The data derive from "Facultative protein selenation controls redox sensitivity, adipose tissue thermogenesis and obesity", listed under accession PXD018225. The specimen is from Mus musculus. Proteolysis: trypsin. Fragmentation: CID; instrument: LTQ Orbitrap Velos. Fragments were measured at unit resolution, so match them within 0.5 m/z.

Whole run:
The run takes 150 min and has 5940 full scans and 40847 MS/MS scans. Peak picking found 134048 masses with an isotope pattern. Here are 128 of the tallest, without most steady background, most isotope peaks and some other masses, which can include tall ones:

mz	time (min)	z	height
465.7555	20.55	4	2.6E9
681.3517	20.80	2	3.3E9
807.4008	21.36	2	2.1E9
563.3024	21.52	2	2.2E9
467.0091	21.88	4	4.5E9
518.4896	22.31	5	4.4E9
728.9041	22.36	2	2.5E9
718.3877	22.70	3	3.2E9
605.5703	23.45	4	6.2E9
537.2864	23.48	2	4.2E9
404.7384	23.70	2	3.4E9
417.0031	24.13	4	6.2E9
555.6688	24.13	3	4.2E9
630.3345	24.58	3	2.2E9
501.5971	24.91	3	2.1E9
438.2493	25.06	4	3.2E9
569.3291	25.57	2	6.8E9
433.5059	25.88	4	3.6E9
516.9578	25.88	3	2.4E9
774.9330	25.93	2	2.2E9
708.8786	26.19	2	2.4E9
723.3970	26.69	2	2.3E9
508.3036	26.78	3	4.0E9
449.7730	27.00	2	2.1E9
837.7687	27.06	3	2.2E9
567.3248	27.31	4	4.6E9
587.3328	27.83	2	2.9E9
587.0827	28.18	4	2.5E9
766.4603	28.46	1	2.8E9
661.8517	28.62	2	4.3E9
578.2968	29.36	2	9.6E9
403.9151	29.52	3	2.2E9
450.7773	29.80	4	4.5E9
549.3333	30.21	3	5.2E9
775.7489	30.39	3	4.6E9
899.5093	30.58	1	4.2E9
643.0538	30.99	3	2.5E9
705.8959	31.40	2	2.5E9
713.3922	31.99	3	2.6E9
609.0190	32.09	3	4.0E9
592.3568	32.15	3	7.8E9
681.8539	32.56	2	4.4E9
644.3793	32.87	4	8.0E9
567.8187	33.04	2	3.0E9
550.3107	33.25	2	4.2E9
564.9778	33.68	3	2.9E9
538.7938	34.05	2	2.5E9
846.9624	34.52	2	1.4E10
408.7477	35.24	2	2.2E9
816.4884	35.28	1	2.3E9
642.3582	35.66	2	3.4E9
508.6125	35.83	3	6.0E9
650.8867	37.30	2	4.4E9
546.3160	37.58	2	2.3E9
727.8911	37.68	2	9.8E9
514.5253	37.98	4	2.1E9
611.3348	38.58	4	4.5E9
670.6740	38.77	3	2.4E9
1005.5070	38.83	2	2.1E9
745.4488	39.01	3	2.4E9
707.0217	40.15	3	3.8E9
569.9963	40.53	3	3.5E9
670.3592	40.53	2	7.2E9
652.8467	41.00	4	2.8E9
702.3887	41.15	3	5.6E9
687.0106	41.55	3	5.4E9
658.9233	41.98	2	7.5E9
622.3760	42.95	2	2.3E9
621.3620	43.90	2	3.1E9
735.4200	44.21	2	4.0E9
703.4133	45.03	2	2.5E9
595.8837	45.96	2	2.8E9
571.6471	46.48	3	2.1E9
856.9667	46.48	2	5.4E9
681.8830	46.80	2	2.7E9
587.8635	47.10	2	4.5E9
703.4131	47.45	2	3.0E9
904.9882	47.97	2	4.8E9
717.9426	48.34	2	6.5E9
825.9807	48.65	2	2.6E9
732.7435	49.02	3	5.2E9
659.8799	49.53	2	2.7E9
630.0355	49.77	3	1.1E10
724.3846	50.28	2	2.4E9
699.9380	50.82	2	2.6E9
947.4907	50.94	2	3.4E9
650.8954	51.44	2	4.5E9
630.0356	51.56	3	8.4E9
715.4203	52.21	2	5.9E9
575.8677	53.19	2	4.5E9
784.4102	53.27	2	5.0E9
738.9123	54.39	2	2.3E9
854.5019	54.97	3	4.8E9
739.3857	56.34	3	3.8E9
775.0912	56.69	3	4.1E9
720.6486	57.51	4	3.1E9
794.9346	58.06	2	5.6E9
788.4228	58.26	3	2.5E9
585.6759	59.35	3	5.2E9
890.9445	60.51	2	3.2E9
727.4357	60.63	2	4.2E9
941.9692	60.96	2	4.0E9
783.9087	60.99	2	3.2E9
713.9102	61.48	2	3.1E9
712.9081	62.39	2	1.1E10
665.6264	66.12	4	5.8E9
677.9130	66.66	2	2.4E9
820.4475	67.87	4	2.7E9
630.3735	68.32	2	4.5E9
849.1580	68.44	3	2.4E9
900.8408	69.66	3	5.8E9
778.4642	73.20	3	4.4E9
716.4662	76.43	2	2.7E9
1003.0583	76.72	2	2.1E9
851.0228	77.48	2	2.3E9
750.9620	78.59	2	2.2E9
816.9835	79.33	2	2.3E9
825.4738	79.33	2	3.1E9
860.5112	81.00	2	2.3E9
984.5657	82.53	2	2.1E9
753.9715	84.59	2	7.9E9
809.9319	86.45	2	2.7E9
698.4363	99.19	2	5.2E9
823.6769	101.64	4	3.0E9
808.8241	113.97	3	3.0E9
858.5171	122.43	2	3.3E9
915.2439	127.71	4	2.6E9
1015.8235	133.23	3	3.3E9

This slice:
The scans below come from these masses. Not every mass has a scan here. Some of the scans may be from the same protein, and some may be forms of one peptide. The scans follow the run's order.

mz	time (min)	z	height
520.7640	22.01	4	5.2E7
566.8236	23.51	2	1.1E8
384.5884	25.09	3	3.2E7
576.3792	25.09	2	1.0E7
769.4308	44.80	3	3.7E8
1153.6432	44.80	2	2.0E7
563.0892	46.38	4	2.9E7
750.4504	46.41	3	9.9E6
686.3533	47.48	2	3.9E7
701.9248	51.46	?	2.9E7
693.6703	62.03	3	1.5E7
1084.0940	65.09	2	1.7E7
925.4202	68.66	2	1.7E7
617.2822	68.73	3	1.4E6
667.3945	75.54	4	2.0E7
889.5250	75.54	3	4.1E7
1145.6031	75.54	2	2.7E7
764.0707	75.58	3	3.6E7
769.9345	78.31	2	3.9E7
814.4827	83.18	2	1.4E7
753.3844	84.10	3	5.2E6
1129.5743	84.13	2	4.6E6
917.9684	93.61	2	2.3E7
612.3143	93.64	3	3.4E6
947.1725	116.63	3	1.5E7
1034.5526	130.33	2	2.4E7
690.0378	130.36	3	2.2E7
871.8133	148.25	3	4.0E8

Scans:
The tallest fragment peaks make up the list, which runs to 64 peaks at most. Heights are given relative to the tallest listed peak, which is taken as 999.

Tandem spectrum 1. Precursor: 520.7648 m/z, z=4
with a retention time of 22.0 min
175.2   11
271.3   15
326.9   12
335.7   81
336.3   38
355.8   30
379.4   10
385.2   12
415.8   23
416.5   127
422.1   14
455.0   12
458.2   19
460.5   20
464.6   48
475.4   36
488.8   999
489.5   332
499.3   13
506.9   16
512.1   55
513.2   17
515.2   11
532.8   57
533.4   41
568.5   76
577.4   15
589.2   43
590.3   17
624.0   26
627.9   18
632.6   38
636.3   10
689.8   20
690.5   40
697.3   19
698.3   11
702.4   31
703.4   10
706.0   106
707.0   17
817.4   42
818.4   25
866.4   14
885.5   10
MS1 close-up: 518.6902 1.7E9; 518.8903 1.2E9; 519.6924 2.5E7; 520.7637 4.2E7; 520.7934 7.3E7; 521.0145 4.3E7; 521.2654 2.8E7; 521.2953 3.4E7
Best match: [TMT6plex]-C[Nethylmaleimide]MIDQAHQEERPIR (secure, 99%)
Peaks accounted for: 335.7 y(5)++ | 464.6 y(7)++ | 532.8 y(8)++ | 355.8 y(8)+++ | 589.2 b(2)+ | 702.4 b(3)+ | 817.4 b(4)+ | 706.0 b(9)++ | 590.3 b(2)+ isotope | 703.4 b(3)+ isotope | 818.4 b(4)+ isotope

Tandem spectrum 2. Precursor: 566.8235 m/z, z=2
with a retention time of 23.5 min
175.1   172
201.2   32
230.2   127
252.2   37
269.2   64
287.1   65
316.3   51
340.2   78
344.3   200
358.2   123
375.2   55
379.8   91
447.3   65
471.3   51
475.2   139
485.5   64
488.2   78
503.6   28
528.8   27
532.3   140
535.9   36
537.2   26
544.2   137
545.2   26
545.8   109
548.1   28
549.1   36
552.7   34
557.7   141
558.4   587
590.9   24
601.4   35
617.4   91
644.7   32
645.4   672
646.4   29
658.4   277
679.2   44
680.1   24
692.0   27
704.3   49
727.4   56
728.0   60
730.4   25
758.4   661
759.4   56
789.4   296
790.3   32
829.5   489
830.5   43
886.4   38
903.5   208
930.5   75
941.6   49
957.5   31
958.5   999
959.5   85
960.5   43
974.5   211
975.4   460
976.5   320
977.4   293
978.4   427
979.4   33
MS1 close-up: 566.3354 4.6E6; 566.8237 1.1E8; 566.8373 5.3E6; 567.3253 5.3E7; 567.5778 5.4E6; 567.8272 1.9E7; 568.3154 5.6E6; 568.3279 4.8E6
Best match: [TMT6plex]-NMGIIAER (secure, 99%)
Peaks accounted for: 175.1 y(1)+ | 375.2 y(3)+ | 488.2 y(4)+ | 601.4 y(5)+ | 658.4 y(6)+ | 789.4 y(7)+ | 344.3 b(1)+ | 475.2 b(2)+ | 532.3 b(3)+ | 645.4 b(4)+ | 758.4 b(5)+ | 829.5 b(6)+ | 958.5 b(7)+ | 287.1 y(2)-NH3+ | 358.2 y(3)-NH3+ | 471.3 y(4)-NH3+ | 941.6 b(7)-NH3+ | 316.3 a(1)+ | 447.3 a(2)+ | 617.4 a(4)+ | 730.4 a(5)+ | 930.5 a(7)+ | 557.7 precursor-H2O++ | 646.4 b(4)+ isotope | 759.4 b(5)+ isotope | 790.3 y(7)+ isotope | 830.5 b(6)+ isotope | 959.5 b(7)+ isotope

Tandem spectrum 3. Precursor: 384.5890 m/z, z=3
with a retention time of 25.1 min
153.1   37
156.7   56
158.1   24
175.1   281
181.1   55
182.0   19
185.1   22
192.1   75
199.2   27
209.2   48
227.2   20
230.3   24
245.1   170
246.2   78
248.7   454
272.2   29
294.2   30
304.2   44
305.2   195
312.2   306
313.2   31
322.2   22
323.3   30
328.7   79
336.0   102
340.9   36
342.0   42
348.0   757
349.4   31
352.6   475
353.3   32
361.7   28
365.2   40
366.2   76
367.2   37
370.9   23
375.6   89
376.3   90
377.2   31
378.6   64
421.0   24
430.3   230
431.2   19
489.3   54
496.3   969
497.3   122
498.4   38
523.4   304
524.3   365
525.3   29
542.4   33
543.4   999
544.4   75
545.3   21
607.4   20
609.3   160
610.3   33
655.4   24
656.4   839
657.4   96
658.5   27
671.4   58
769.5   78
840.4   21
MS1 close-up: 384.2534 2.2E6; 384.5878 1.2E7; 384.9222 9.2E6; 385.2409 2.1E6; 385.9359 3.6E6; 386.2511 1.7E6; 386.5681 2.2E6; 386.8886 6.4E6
Best match: [TMT6plex]-TVLIIAHR (probable, 90%); or [TMT6plex]-TVLLIAHR (outside chance, 5%)
Peaks accounted for (top candidate): 175.1 y(1)+ | 312.2 y(2)+ | 496.3 y(4)+ | 248.7 y(4)++ | 609.3 y(5)+ | 305.2 y(5)++ | 361.7 y(6)++ | 430.3 b(2)+ | 543.4 b(3)+ | 656.4 b(4)+ | 328.7 b(4)++ | 769.5 b(5)+ | 489.3 b(7)++ | 365.2 y(3)-H2O+ | 376.3 b(5)-H2O++ | 431.2 b(2)+ isotope | 497.3 y(4)+ isotope | 544.4 b(3)+ isotope | 610.3 y(5)+ isotope | 657.4 b(4)+ isotope

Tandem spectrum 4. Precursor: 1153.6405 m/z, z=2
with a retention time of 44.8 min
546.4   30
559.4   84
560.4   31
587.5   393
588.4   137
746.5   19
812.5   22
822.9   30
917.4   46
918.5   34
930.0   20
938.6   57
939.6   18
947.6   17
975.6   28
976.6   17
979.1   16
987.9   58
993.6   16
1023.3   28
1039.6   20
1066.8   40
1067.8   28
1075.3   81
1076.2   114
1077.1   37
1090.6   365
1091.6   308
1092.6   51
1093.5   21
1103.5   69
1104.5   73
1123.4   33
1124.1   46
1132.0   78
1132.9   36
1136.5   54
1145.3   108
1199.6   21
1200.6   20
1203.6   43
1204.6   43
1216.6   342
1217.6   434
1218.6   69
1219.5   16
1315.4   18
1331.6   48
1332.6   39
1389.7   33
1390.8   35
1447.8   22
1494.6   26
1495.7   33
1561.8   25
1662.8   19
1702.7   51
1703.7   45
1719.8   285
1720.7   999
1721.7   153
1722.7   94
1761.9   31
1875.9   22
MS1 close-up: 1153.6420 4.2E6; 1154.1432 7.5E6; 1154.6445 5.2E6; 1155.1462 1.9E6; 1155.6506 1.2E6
Best match: [TMT6plex]-K[TMT6plex]PQYDIWGNTVNVASR (secure, 99%)
Peaks accounted for: 546.4 y(5)+ | 917.4 y(9)+ | 1103.5 y(10)+ | 1216.6 y(11)+ | 1331.6 y(12)+ | 1494.6 y(13)+ | 1719.8 y(15)+ | 587.5 b(1)+ | 812.5 b(3)+ | 975.6 b(4)+ | 1090.6 b(5)+ | 1203.6 b(6)+ | 1389.7 b(7)+ | 1199.6 y(11)-NH3+ | 1702.7 y(15)-NH3+ | 559.4 a(1)+ | 1145.3 precursor-NH3++ | 588.4 b(1)+ isotope | 918.5 y(9)+ isotope | 976.6 b(4)+ isotope | 1091.6 b(5)+ isotope | 1200.6 y(11)-NH3+ isotope | 1332.6 y(12)+ isotope | 1390.8 b(7)+ isotope | 1703.7 y(15)-NH3+ isotope

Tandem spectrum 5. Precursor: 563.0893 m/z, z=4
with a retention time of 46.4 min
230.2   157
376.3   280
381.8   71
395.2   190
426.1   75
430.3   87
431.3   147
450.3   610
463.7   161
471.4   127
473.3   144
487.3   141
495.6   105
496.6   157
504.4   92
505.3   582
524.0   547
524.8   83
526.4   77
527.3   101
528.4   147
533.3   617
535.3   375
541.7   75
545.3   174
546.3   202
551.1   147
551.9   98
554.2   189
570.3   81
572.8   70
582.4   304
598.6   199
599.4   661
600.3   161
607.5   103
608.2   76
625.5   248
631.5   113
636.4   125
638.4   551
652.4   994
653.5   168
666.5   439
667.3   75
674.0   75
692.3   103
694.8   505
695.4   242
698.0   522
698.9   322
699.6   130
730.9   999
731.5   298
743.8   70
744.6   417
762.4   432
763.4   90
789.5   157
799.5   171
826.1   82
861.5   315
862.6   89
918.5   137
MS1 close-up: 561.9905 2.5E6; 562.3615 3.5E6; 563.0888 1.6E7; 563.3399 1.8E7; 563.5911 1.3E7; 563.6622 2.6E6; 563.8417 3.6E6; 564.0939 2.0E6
Best match: [TMT6plex]-IANAYVIK[TMT6plex]EHFEK[TMT6plex] (secure, 99%)
Peaks accounted for: 376.3 y(1)+ | 505.3 y(2)+ | 652.4 y(3)+ | 789.5 y(4)+ | 395.2 y(4)++ | 918.5 y(5)+ | 638.4 y(6)++ | 426.1 y(6)+++ | 694.8 y(7)++ | 744.6 y(8)++ | 826.1 y(9)++ | 528.4 b(3)+ | 599.4 b(4)+ | 762.4 b(5)+ | 381.8 b(5)++ | 431.3 b(6)++ | 666.5 b(8)++ | 730.9 b(9)++ | 799.5 b(10)++ | 533.3 b(10)+++ | 487.3 y(2)-H2O+ | 582.4 b(11)+++ or b(4)-NH3+ | 861.5 b(6)+ or y(10)++ | 600.3 b(4)+ isotope | 653.5 y(3)+ isotope | 763.4 b(5)+ isotope

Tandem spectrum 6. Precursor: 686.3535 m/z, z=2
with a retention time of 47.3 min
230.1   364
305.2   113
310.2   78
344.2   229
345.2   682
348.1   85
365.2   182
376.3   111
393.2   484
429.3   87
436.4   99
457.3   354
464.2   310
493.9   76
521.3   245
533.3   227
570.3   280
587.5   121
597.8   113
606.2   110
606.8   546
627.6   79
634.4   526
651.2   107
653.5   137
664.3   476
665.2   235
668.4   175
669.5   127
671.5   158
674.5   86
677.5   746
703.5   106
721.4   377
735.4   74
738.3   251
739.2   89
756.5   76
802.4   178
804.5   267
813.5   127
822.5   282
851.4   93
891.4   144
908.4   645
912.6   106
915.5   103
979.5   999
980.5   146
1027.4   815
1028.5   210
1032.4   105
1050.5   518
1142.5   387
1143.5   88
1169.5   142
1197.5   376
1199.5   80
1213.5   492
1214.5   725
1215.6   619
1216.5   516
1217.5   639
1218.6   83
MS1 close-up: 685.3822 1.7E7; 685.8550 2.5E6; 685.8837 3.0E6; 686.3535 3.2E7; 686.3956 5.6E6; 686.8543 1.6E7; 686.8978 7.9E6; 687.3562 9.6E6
Best match: [TMT6plex]-YAGLSTC[Nethylmaleimide]FR (secure, 99%)
Peaks accounted for: 651.2 y(4)+ | 738.3 y(5)+ | 851.4 y(6)+ | 908.4 y(7)+ | 979.5 y(8)+ | 393.2 b(1)+ | 464.2 b(2)+ | 521.3 b(3)+ | 634.4 b(4)+ | 721.4 b(5)+ | 822.5 b(6)+ | 1050.5 b(7)+ | 1197.5 b(8)+ | 305.2 y(2)-NH3+ | 891.4 y(7)-NH3+ | 804.5 b(6)-H2O+ | 1032.4 b(7)-H2O+ | 365.2 a(1)+ | 436.4 a(2)+ | 677.5 precursor-H2O++ | 739.2 y(5)+ isotope | 980.5 y(8)+ isotope

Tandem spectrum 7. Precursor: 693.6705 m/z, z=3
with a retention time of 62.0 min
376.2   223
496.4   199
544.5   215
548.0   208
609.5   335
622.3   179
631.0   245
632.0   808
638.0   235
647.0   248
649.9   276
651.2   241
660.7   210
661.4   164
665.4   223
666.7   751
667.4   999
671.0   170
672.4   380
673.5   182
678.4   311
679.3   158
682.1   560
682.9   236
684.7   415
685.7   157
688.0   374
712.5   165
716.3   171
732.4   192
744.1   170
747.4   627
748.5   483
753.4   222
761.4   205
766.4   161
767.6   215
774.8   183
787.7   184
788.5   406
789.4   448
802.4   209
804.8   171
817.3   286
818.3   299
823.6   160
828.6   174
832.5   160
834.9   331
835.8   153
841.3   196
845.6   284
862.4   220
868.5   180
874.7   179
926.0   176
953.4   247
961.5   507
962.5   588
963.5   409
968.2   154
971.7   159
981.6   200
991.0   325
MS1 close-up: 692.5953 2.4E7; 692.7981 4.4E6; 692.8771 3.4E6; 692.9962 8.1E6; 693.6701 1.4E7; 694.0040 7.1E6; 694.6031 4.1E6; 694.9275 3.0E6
Best match: [TMT6plex]-C[Nethylmaleimide]MLDRDEDMLITGGR (secure, 99%)
Peaks accounted for: 747.4 y(7)+ | 862.4 y(8)+ | 496.4 y(9)++ | 632.0 y(11)++ | 817.3 b(4)+ | 609.5 b(7)++ | 666.7 b(8)++ | 732.4 b(9)++ | 845.6 b(11)++ | 688.0 precursor-H2O+++

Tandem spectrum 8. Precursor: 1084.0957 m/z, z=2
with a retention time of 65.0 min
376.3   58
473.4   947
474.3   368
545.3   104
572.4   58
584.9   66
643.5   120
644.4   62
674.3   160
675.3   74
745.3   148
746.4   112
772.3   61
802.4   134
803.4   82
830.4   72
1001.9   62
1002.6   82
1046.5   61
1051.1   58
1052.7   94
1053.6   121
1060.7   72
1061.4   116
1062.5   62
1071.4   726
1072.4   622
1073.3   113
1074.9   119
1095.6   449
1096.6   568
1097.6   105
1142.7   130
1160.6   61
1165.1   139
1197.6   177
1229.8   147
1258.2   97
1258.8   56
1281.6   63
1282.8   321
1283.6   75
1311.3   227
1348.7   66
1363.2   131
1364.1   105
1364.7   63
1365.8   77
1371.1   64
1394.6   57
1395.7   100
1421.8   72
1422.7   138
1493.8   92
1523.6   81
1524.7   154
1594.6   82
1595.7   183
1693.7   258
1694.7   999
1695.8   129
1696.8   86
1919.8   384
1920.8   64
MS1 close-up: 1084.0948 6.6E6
Best match: [TMT6plex]-EGEEAGPGDPLLEAVPK[TMT6plex] selected as M+1 (probable, 90%)
Peaks accounted for: 376.3 y(1)+ | 473.4 y(2)+ | 572.4 y(3)+ | 643.5 y(4)+ | 772.3 y(5)+ | 1095.6 y(8)+ | 1364.7 y(11)+ | 1421.8 y(12)+ | 545.3 b(3)+ | 674.3 b(4)+ | 745.3 b(5)+ | 802.4 b(6)+ | 1071.4 b(9)+ | 1281.6 b(11)+ | 1394.6 b(12)+ | 1523.6 b(13)+ | 1594.6 b(14)+ | 1693.7 b(15)+ | 1053.6 b(9)-H2O+ | 474.3 y(2)+ isotope | 644.4 y(4)+ isotope | 675.3 b(4)+ isotope | 803.4 b(6)+ isotope | 1072.4 b(9)+ isotope

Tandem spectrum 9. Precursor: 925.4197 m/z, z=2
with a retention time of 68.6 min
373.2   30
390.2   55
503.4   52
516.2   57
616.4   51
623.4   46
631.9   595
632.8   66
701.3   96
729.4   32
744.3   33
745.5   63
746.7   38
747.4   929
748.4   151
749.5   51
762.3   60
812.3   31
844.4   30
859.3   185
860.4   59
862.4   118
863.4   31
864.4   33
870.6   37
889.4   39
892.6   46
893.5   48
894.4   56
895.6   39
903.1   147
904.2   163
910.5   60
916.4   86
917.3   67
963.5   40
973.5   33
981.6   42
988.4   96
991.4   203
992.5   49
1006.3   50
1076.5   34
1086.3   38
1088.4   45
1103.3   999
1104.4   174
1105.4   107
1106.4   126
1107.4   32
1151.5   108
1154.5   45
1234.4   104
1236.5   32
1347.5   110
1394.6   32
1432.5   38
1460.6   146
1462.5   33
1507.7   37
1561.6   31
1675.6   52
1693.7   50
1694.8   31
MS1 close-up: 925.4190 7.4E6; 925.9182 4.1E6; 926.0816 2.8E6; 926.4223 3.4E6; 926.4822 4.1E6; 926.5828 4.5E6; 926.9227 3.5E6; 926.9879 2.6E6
Against scan 7, the neutral mass is about 229.16 Da lighter. Recurring here: scan 7's y(7)+, y(8)+ and y(11)++.
Best match: C[Nethylmaleimide]MLDRDEDMLITGGR (secure, 99%)
Peaks accounted for: 390.2 y(4)+ | 503.4 y(5)+ | 616.4 y(6)+ | 747.4 y(7)+ | 862.4 y(8)+ | 991.4 y(9)+ | 1106.4 y(10)+ | 631.9 y(11)++ | 744.3 b(5)+ | 859.3 b(6)+ | 988.4 b(7)+ | 1103.3 b(8)+ | 1234.4 b(9)+ | 1347.5 b(10)+ | 1460.6 b(11)+ | 1561.6 b(12)+ | 1675.6 b(14)+ | 729.4 y(7)-H2O+ | 844.4 y(8)-H2O+ | 973.5 y(9)-H2O+ | 1088.4 y(10)-H2O+ | 1086.3 b(8)-NH3+ | 1432.5 a(11)+ | 916.4 precursor-H2O++ | 748.4 y(7)+ isotope | 860.4 b(6)+ isotope | 863.4 y(8)+ isotope | 992.5 y(9)+ isotope | 1104.4 b(8)+ isotope | 1107.4 y(10)+ isotope

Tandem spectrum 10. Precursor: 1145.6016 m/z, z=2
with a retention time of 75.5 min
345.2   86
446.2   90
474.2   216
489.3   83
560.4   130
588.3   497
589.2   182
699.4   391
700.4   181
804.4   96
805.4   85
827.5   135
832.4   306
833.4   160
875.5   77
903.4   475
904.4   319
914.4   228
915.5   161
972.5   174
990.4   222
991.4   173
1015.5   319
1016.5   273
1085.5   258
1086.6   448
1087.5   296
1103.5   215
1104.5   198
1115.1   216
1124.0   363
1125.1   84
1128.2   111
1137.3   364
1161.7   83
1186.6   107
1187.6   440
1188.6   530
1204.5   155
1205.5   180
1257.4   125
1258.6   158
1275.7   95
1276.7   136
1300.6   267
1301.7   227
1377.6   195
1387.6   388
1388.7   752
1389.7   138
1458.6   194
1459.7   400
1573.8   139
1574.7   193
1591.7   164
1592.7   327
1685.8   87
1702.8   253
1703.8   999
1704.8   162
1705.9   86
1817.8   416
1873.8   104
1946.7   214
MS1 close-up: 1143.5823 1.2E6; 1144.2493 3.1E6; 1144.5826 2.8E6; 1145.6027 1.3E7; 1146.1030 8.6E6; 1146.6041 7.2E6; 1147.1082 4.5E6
Best match: [TMT6plex]-DENPFASLTATSQPIATAAR (secure, 99%)
Peaks accounted for: 489.3 y(5)+ | 699.4 y(7)+ | 827.5 y(8)+ | 914.4 y(9)+ | 1015.5 y(10)+ | 1086.6 y(11)+ | 1187.6 y(12)+ | 1300.6 y(13)+ | 1387.6 y(14)+ | 1458.6 y(15)+ | 1702.8 y(17)+ | 345.2 b(1)+ | 474.2 b(2)+ | 588.3 b(3)+ | 832.4 b(5)+ | 903.4 b(6)+ | 990.4 b(7)+ | 1103.5 b(8)+ | 1204.5 b(9)+ | 1275.7 b(10)+ | 1591.7 b(13)+ | 1685.8 y(17)-NH3+ | 972.5 b(7)-H2O+ | 1085.5 b(8)-H2O+ | 1186.6 b(9)-H2O+ | 1258.6 b(10)-NH3+ | 1573.8 b(13)-H2O+ | 1574.7 b(13)-NH3+ | 446.2 a(2)+ | 804.4 a(5)+ | 875.5 a(6)+ | 589.2 b(3)+ isotope | 700.4 y(7)+ isotope | 833.4 b(5)+ isotope | 904.4 b(6)+ isotope | 915.5 y(9)+ isotope | 991.4 b(7)+ isotope | 1087.5 y(11)+ isotope | 1301.7 y(13)+ isotope

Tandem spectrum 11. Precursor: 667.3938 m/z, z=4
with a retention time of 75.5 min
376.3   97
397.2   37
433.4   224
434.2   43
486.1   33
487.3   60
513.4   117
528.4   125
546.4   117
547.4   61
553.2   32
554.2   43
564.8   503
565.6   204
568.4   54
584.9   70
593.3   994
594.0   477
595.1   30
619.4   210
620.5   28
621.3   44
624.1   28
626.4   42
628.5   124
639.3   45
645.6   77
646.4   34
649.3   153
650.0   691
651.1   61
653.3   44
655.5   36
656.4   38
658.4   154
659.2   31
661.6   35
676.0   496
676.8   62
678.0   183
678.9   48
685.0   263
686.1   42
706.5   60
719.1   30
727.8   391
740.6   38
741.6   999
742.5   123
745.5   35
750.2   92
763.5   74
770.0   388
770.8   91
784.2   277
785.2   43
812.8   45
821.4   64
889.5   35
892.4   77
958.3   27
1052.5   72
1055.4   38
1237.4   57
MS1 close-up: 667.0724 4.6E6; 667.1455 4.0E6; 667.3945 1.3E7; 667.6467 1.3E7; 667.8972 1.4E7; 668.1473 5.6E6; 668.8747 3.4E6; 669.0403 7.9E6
Best match: [TMT6plex]-QQQDYYLSILGPANIK[TMT6plex]K[TMT6plex] (secure, 99%)
Peaks accounted for: 376.3 y(1)+ | 564.8 y(6)++ | 593.3 y(7)++ | 650.0 y(8)++ | 706.5 y(9)++ | 750.2 y(10)++ | 727.8 y(15)+++ | 892.4 b(5)+ | 1055.4 b(6)+ | 528.4 b(6)++ | 628.5 b(8)++ | 685.0 b(9)++ | 741.6 b(10)++ | 770.0 b(11)++ | 619.4 b(8)-H2O++ | 676.0 b(9)-H2O++

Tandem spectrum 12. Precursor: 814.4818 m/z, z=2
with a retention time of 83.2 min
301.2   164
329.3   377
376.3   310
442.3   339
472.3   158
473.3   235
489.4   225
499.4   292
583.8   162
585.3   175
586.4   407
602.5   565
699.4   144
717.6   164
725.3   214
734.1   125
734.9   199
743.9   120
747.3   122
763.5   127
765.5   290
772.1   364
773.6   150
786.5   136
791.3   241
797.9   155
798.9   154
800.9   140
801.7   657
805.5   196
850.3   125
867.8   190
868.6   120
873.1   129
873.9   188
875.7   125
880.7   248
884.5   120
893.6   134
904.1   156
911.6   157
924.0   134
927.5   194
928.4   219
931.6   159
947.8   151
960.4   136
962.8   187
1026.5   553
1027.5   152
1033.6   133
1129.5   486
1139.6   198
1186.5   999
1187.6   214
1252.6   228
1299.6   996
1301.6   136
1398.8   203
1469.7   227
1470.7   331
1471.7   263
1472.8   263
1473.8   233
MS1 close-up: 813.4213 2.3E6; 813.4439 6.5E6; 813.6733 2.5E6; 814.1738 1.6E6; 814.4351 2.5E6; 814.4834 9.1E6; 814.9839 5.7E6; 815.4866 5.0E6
Best match: [TMT6plex]-VLGPC[Nethylmaleimide]SDILK[TMT6plex] (secure, 99%)
Peaks accounted for: 376.3 y(1)+ | 489.4 y(2)+ | 602.5 y(3)+ | 717.6 y(4)+ | 1129.5 y(7)+ | 1186.5 y(8)+ | 1299.6 y(9)+ | 329.3 b(1)+ | 442.3 b(2)+ | 499.4 b(3)+ | 911.6 b(6)+ | 1026.5 b(7)+ | 1139.6 b(8)+ | 1252.6 b(9)+ | 472.3 y(2)-NH3+ | 699.4 y(4)-H2O+ | 786.5 y(5)-H2O+ | 301.2 a(1)+ | 805.5 precursor-H2O++ | 1027.5 b(7)+ isotope | 1187.6 y(8)+ isotope

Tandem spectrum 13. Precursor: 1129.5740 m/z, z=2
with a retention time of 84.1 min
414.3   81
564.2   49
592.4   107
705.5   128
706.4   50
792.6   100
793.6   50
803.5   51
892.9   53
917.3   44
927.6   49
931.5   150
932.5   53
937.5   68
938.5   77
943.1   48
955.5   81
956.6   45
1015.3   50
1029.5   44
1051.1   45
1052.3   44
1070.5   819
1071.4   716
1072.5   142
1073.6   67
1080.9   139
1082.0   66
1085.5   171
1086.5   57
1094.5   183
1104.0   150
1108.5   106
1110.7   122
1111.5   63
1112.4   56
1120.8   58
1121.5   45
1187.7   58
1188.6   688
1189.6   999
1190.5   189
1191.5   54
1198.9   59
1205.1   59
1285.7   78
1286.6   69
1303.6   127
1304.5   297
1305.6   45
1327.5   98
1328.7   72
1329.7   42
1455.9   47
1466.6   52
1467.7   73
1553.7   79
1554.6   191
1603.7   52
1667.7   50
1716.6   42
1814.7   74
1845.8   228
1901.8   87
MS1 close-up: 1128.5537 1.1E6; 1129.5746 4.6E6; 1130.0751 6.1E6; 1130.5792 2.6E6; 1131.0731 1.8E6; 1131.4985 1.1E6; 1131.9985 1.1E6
Best match: [TMT6plex]-QSFLSYN[Deamidated]GAEQFLEPARA (secure, 99%)
Peaks accounted for: 414.3 y(4)+ | 803.5 y(7)+ | 931.5 y(8)+ | 1188.6 y(11)+ | 1303.6 y(12)+ | 1466.6 y(13)+ | 1553.7 y(14)+ | 592.4 b(3)+ | 705.5 b(4)+ | 792.6 b(5)+ | 955.5 b(6)+ | 1070.5 b(7)+ | 1327.5 b(10)+ | 1455.9 b(11)+ | 1085.5 b(17)++ | 1285.7 y(12)-H2O+ | 937.5 b(6)-H2O+ | 938.5 b(6)-NH3+ | 1110.7 b(8)-NH3+ | 564.2 a(3)+ | 927.6 a(6)+ | 706.4 b(4)+ isotope | 793.6 b(5)+ isotope | 932.5 y(8)+ isotope | 956.6 b(6)+ isotope | 1111.5 b(8)-NH3+ isotope | 1328.7 b(10)+ isotope

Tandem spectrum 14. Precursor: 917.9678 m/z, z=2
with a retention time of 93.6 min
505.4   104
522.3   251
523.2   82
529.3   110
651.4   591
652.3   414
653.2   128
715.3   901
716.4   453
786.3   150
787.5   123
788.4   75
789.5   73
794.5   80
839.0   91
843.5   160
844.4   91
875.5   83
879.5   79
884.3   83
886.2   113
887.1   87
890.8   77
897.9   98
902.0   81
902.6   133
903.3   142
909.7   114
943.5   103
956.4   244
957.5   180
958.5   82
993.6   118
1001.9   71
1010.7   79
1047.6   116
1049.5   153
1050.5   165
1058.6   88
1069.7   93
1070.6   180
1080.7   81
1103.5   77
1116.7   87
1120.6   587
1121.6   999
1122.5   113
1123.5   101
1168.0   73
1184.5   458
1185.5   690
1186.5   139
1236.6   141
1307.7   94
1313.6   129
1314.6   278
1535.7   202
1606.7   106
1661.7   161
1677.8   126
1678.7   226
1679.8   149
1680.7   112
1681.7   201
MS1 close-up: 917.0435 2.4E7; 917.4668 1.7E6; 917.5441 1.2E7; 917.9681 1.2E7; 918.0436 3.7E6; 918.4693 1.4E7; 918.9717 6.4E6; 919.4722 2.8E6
Best match: [TMT6plex]-AC[Nethylmaleimide]ADAGLLDESFLR (secure, 99%)
Peaks accounted for: 522.3 y(4)+ | 651.4 y(5)+ | 879.5 y(7)+ | 1049.5 y(9)+ | 1120.6 y(10)+ | 529.3 b(2)+ | 715.3 b(4)+ | 786.3 b(5)+ | 843.5 b(6)+ | 956.4 b(7)+ | 1069.7 b(8)+ | 1184.5 b(9)+ | 1313.6 b(10)+ | 1103.5 y(10)-NH3+ | 523.2 y(4)+ isotope | 716.4 b(4)+ isotope | 844.4 b(6)+ isotope | 957.5 b(7)+ isotope

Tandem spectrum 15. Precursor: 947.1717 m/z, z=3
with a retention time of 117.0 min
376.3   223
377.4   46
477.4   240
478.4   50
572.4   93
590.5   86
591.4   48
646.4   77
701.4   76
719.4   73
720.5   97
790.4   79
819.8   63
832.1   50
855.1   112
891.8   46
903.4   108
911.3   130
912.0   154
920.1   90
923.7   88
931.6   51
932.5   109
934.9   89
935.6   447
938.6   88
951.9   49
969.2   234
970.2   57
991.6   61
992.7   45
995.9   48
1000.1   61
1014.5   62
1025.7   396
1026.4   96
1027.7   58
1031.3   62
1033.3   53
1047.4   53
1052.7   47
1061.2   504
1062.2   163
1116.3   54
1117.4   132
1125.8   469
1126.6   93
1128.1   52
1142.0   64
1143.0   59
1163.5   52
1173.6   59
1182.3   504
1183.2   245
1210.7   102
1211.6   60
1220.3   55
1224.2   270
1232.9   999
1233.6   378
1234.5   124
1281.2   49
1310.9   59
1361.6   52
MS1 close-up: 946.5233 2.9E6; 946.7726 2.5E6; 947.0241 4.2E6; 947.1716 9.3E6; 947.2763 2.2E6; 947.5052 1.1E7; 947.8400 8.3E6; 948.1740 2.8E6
Best match: [Acetyl]-AANSQGNFDGK[TMT6plex]FEALDLAELTK[TMT6plex] (secure, 99%)
Peaks accounted for: 376.3 y(1)+ | 477.4 y(2)+ | 590.5 y(3)+ | 790.4 y(5)+ | 903.4 y(6)+ | 1361.6 b(11)+ | 855.1 b(14)++ | 911.3 b(15)++ | 969.2 b(16)++ | 1025.7 b(17)++ | 1061.2 b(18)++ | 1125.8 b(19)++ | 1182.3 b(20)++ | 1232.9 b(21)++ | 572.4 y(3)-H2O+ | 377.4 y(1)+ isotope | 478.4 y(2)+ isotope

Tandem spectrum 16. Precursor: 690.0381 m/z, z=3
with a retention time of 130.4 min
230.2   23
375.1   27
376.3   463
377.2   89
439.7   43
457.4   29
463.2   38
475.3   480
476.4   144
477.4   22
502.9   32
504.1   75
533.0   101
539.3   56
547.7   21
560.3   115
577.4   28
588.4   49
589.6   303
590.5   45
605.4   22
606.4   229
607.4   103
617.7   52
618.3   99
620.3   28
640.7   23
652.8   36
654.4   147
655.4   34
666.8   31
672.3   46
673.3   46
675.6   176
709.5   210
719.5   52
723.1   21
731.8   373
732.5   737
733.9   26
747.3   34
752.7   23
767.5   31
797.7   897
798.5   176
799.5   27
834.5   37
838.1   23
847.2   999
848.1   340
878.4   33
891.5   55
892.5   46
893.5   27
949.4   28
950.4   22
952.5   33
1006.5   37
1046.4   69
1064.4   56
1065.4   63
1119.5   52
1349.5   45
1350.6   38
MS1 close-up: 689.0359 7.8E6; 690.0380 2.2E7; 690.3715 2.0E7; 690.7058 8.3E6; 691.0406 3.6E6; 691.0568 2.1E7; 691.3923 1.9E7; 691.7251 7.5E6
Best match: [TMT6plex]-IFDNNNNNSSIMVK[TMT6plex] (secure, 99%)
Peaks accounted for: 376.3 y(1)+ | 475.3 y(2)+ | 606.4 y(3)+ | 618.3 y(9)++ | 732.5 y(11)++ | 605.4 b(3)+ | 731.8 b(11)++ | 797.7 b(12)++ | 847.2 b(13)++ | 457.4 y(2)-H2O+ | 577.4 a(3)+ | 675.6 y(10)++ or b(10)++ | 377.2 y(1)+ isotope | 476.4 y(2)+ isotope | 607.4 y(3)+ isotope

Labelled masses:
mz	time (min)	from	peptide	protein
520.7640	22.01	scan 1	[TMT6plex]-C[Nethylmaleimide]MIDQAHQEERPIR	Eif3k
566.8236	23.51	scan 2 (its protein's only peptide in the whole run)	[TMT6plex]-NMGIIAER	Ano6 (rests on one peptide)
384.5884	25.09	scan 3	[TMT6plex]-TVLIIAHR	Abcb10 (or a close relative)
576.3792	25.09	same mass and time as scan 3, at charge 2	[TMT6plex]-TVLIIAHR	Abcb10 (or a close relative)
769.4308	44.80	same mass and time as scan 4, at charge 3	[TMT6plex]-K[TMT6plex]PQYDIWGNTVNVASR	Adcy5 (or a close relative)
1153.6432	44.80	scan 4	[TMT6plex]-K[TMT6plex]PQYDIWGNTVNVASR	Adcy5 (or a close relative)
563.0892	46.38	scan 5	[TMT6plex]-IANAYVIK[TMT6plex]EHFEK[TMT6plex]	Rmdn1
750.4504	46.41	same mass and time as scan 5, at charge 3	[TMT6plex]-IANAYVIK[TMT6plex]EHFEK[TMT6plex]	Rmdn1
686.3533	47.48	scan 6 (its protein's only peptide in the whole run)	[TMT6plex]-YAGLSTC[Nethylmaleimide]FR	Sars1 (rests on one peptide)
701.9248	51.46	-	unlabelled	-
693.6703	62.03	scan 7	[TMT6plex]-C[Nethylmaleimide]MLDRDEDMLITGGR	Xdh
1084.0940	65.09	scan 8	[TMT6plex]-EGEEAGPGDPLLEAVPK[TMT6plex] selected as M+1	Cdc37
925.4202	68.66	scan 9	C[Nethylmaleimide]MLDRDEDMLITGGR	Xdh
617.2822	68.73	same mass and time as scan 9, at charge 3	C[Nethylmaleimide]MLDRDEDMLITGGR	Xdh
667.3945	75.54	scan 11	[TMT6plex]-QQQDYYLSILGPANIK[TMT6plex]K[TMT6plex]	Usp8
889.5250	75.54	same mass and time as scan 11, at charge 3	[TMT6plex]-QQQDYYLSILGPANIK[TMT6plex]K[TMT6plex]	Usp8
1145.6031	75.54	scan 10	[TMT6plex]-DENPFASLTATSQPIATAAR	Ube4b
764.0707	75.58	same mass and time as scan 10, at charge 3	[TMT6plex]-DENPFASLTATSQPIATAAR	Ube4b
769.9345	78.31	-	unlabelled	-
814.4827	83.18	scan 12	[TMT6plex]-VLGPC[Nethylmaleimide]SDILK[TMT6plex]	Prkar1a
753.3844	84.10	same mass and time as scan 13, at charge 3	[TMT6plex]-QSFLSYN[Deamidated]GAEQFLEPARA	Abcb10
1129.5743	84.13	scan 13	[TMT6plex]-QSFLSYN[Deamidated]GAEQFLEPARA	Abcb10
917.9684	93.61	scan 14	[TMT6plex]-AC[Nethylmaleimide]ADAGLLDESFLR	Ube4b
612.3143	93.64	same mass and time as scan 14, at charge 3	[TMT6plex]-AC[Nethylmaleimide]ADAGLLDESFLR	Ube4b
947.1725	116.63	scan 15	[Acetyl]-AANSQGNFDGK[TMT6plex]FEALDLAELTK[TMT6plex]	Fundc2
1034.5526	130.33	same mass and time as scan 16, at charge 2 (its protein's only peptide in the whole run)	[TMT6plex]-IFDNNNNNSSIMVK[TMT6plex]	Kif8 (rests on one peptide)
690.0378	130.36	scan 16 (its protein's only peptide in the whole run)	[TMT6plex]-IFDNNNNNSSIMVK[TMT6plex]	Kif8 (rests on one peptide)
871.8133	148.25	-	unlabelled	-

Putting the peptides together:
- Scans 3 and 13: 2 peptides of ATP-binding cassette sub-family B member 10, mitochondrial (Abcb10, Q9JI39). These scans cover residues 649-656 and 698-715 of its 715 residues. 1 of the peptides could also come from a close relative.
- Scans 10 and 14: 2 peptides of Ubiquitin conjugation factor E4 B (Ube4b, Q9ES00). These scans cover residues 218-237 and 699-712 of its 1173 residues.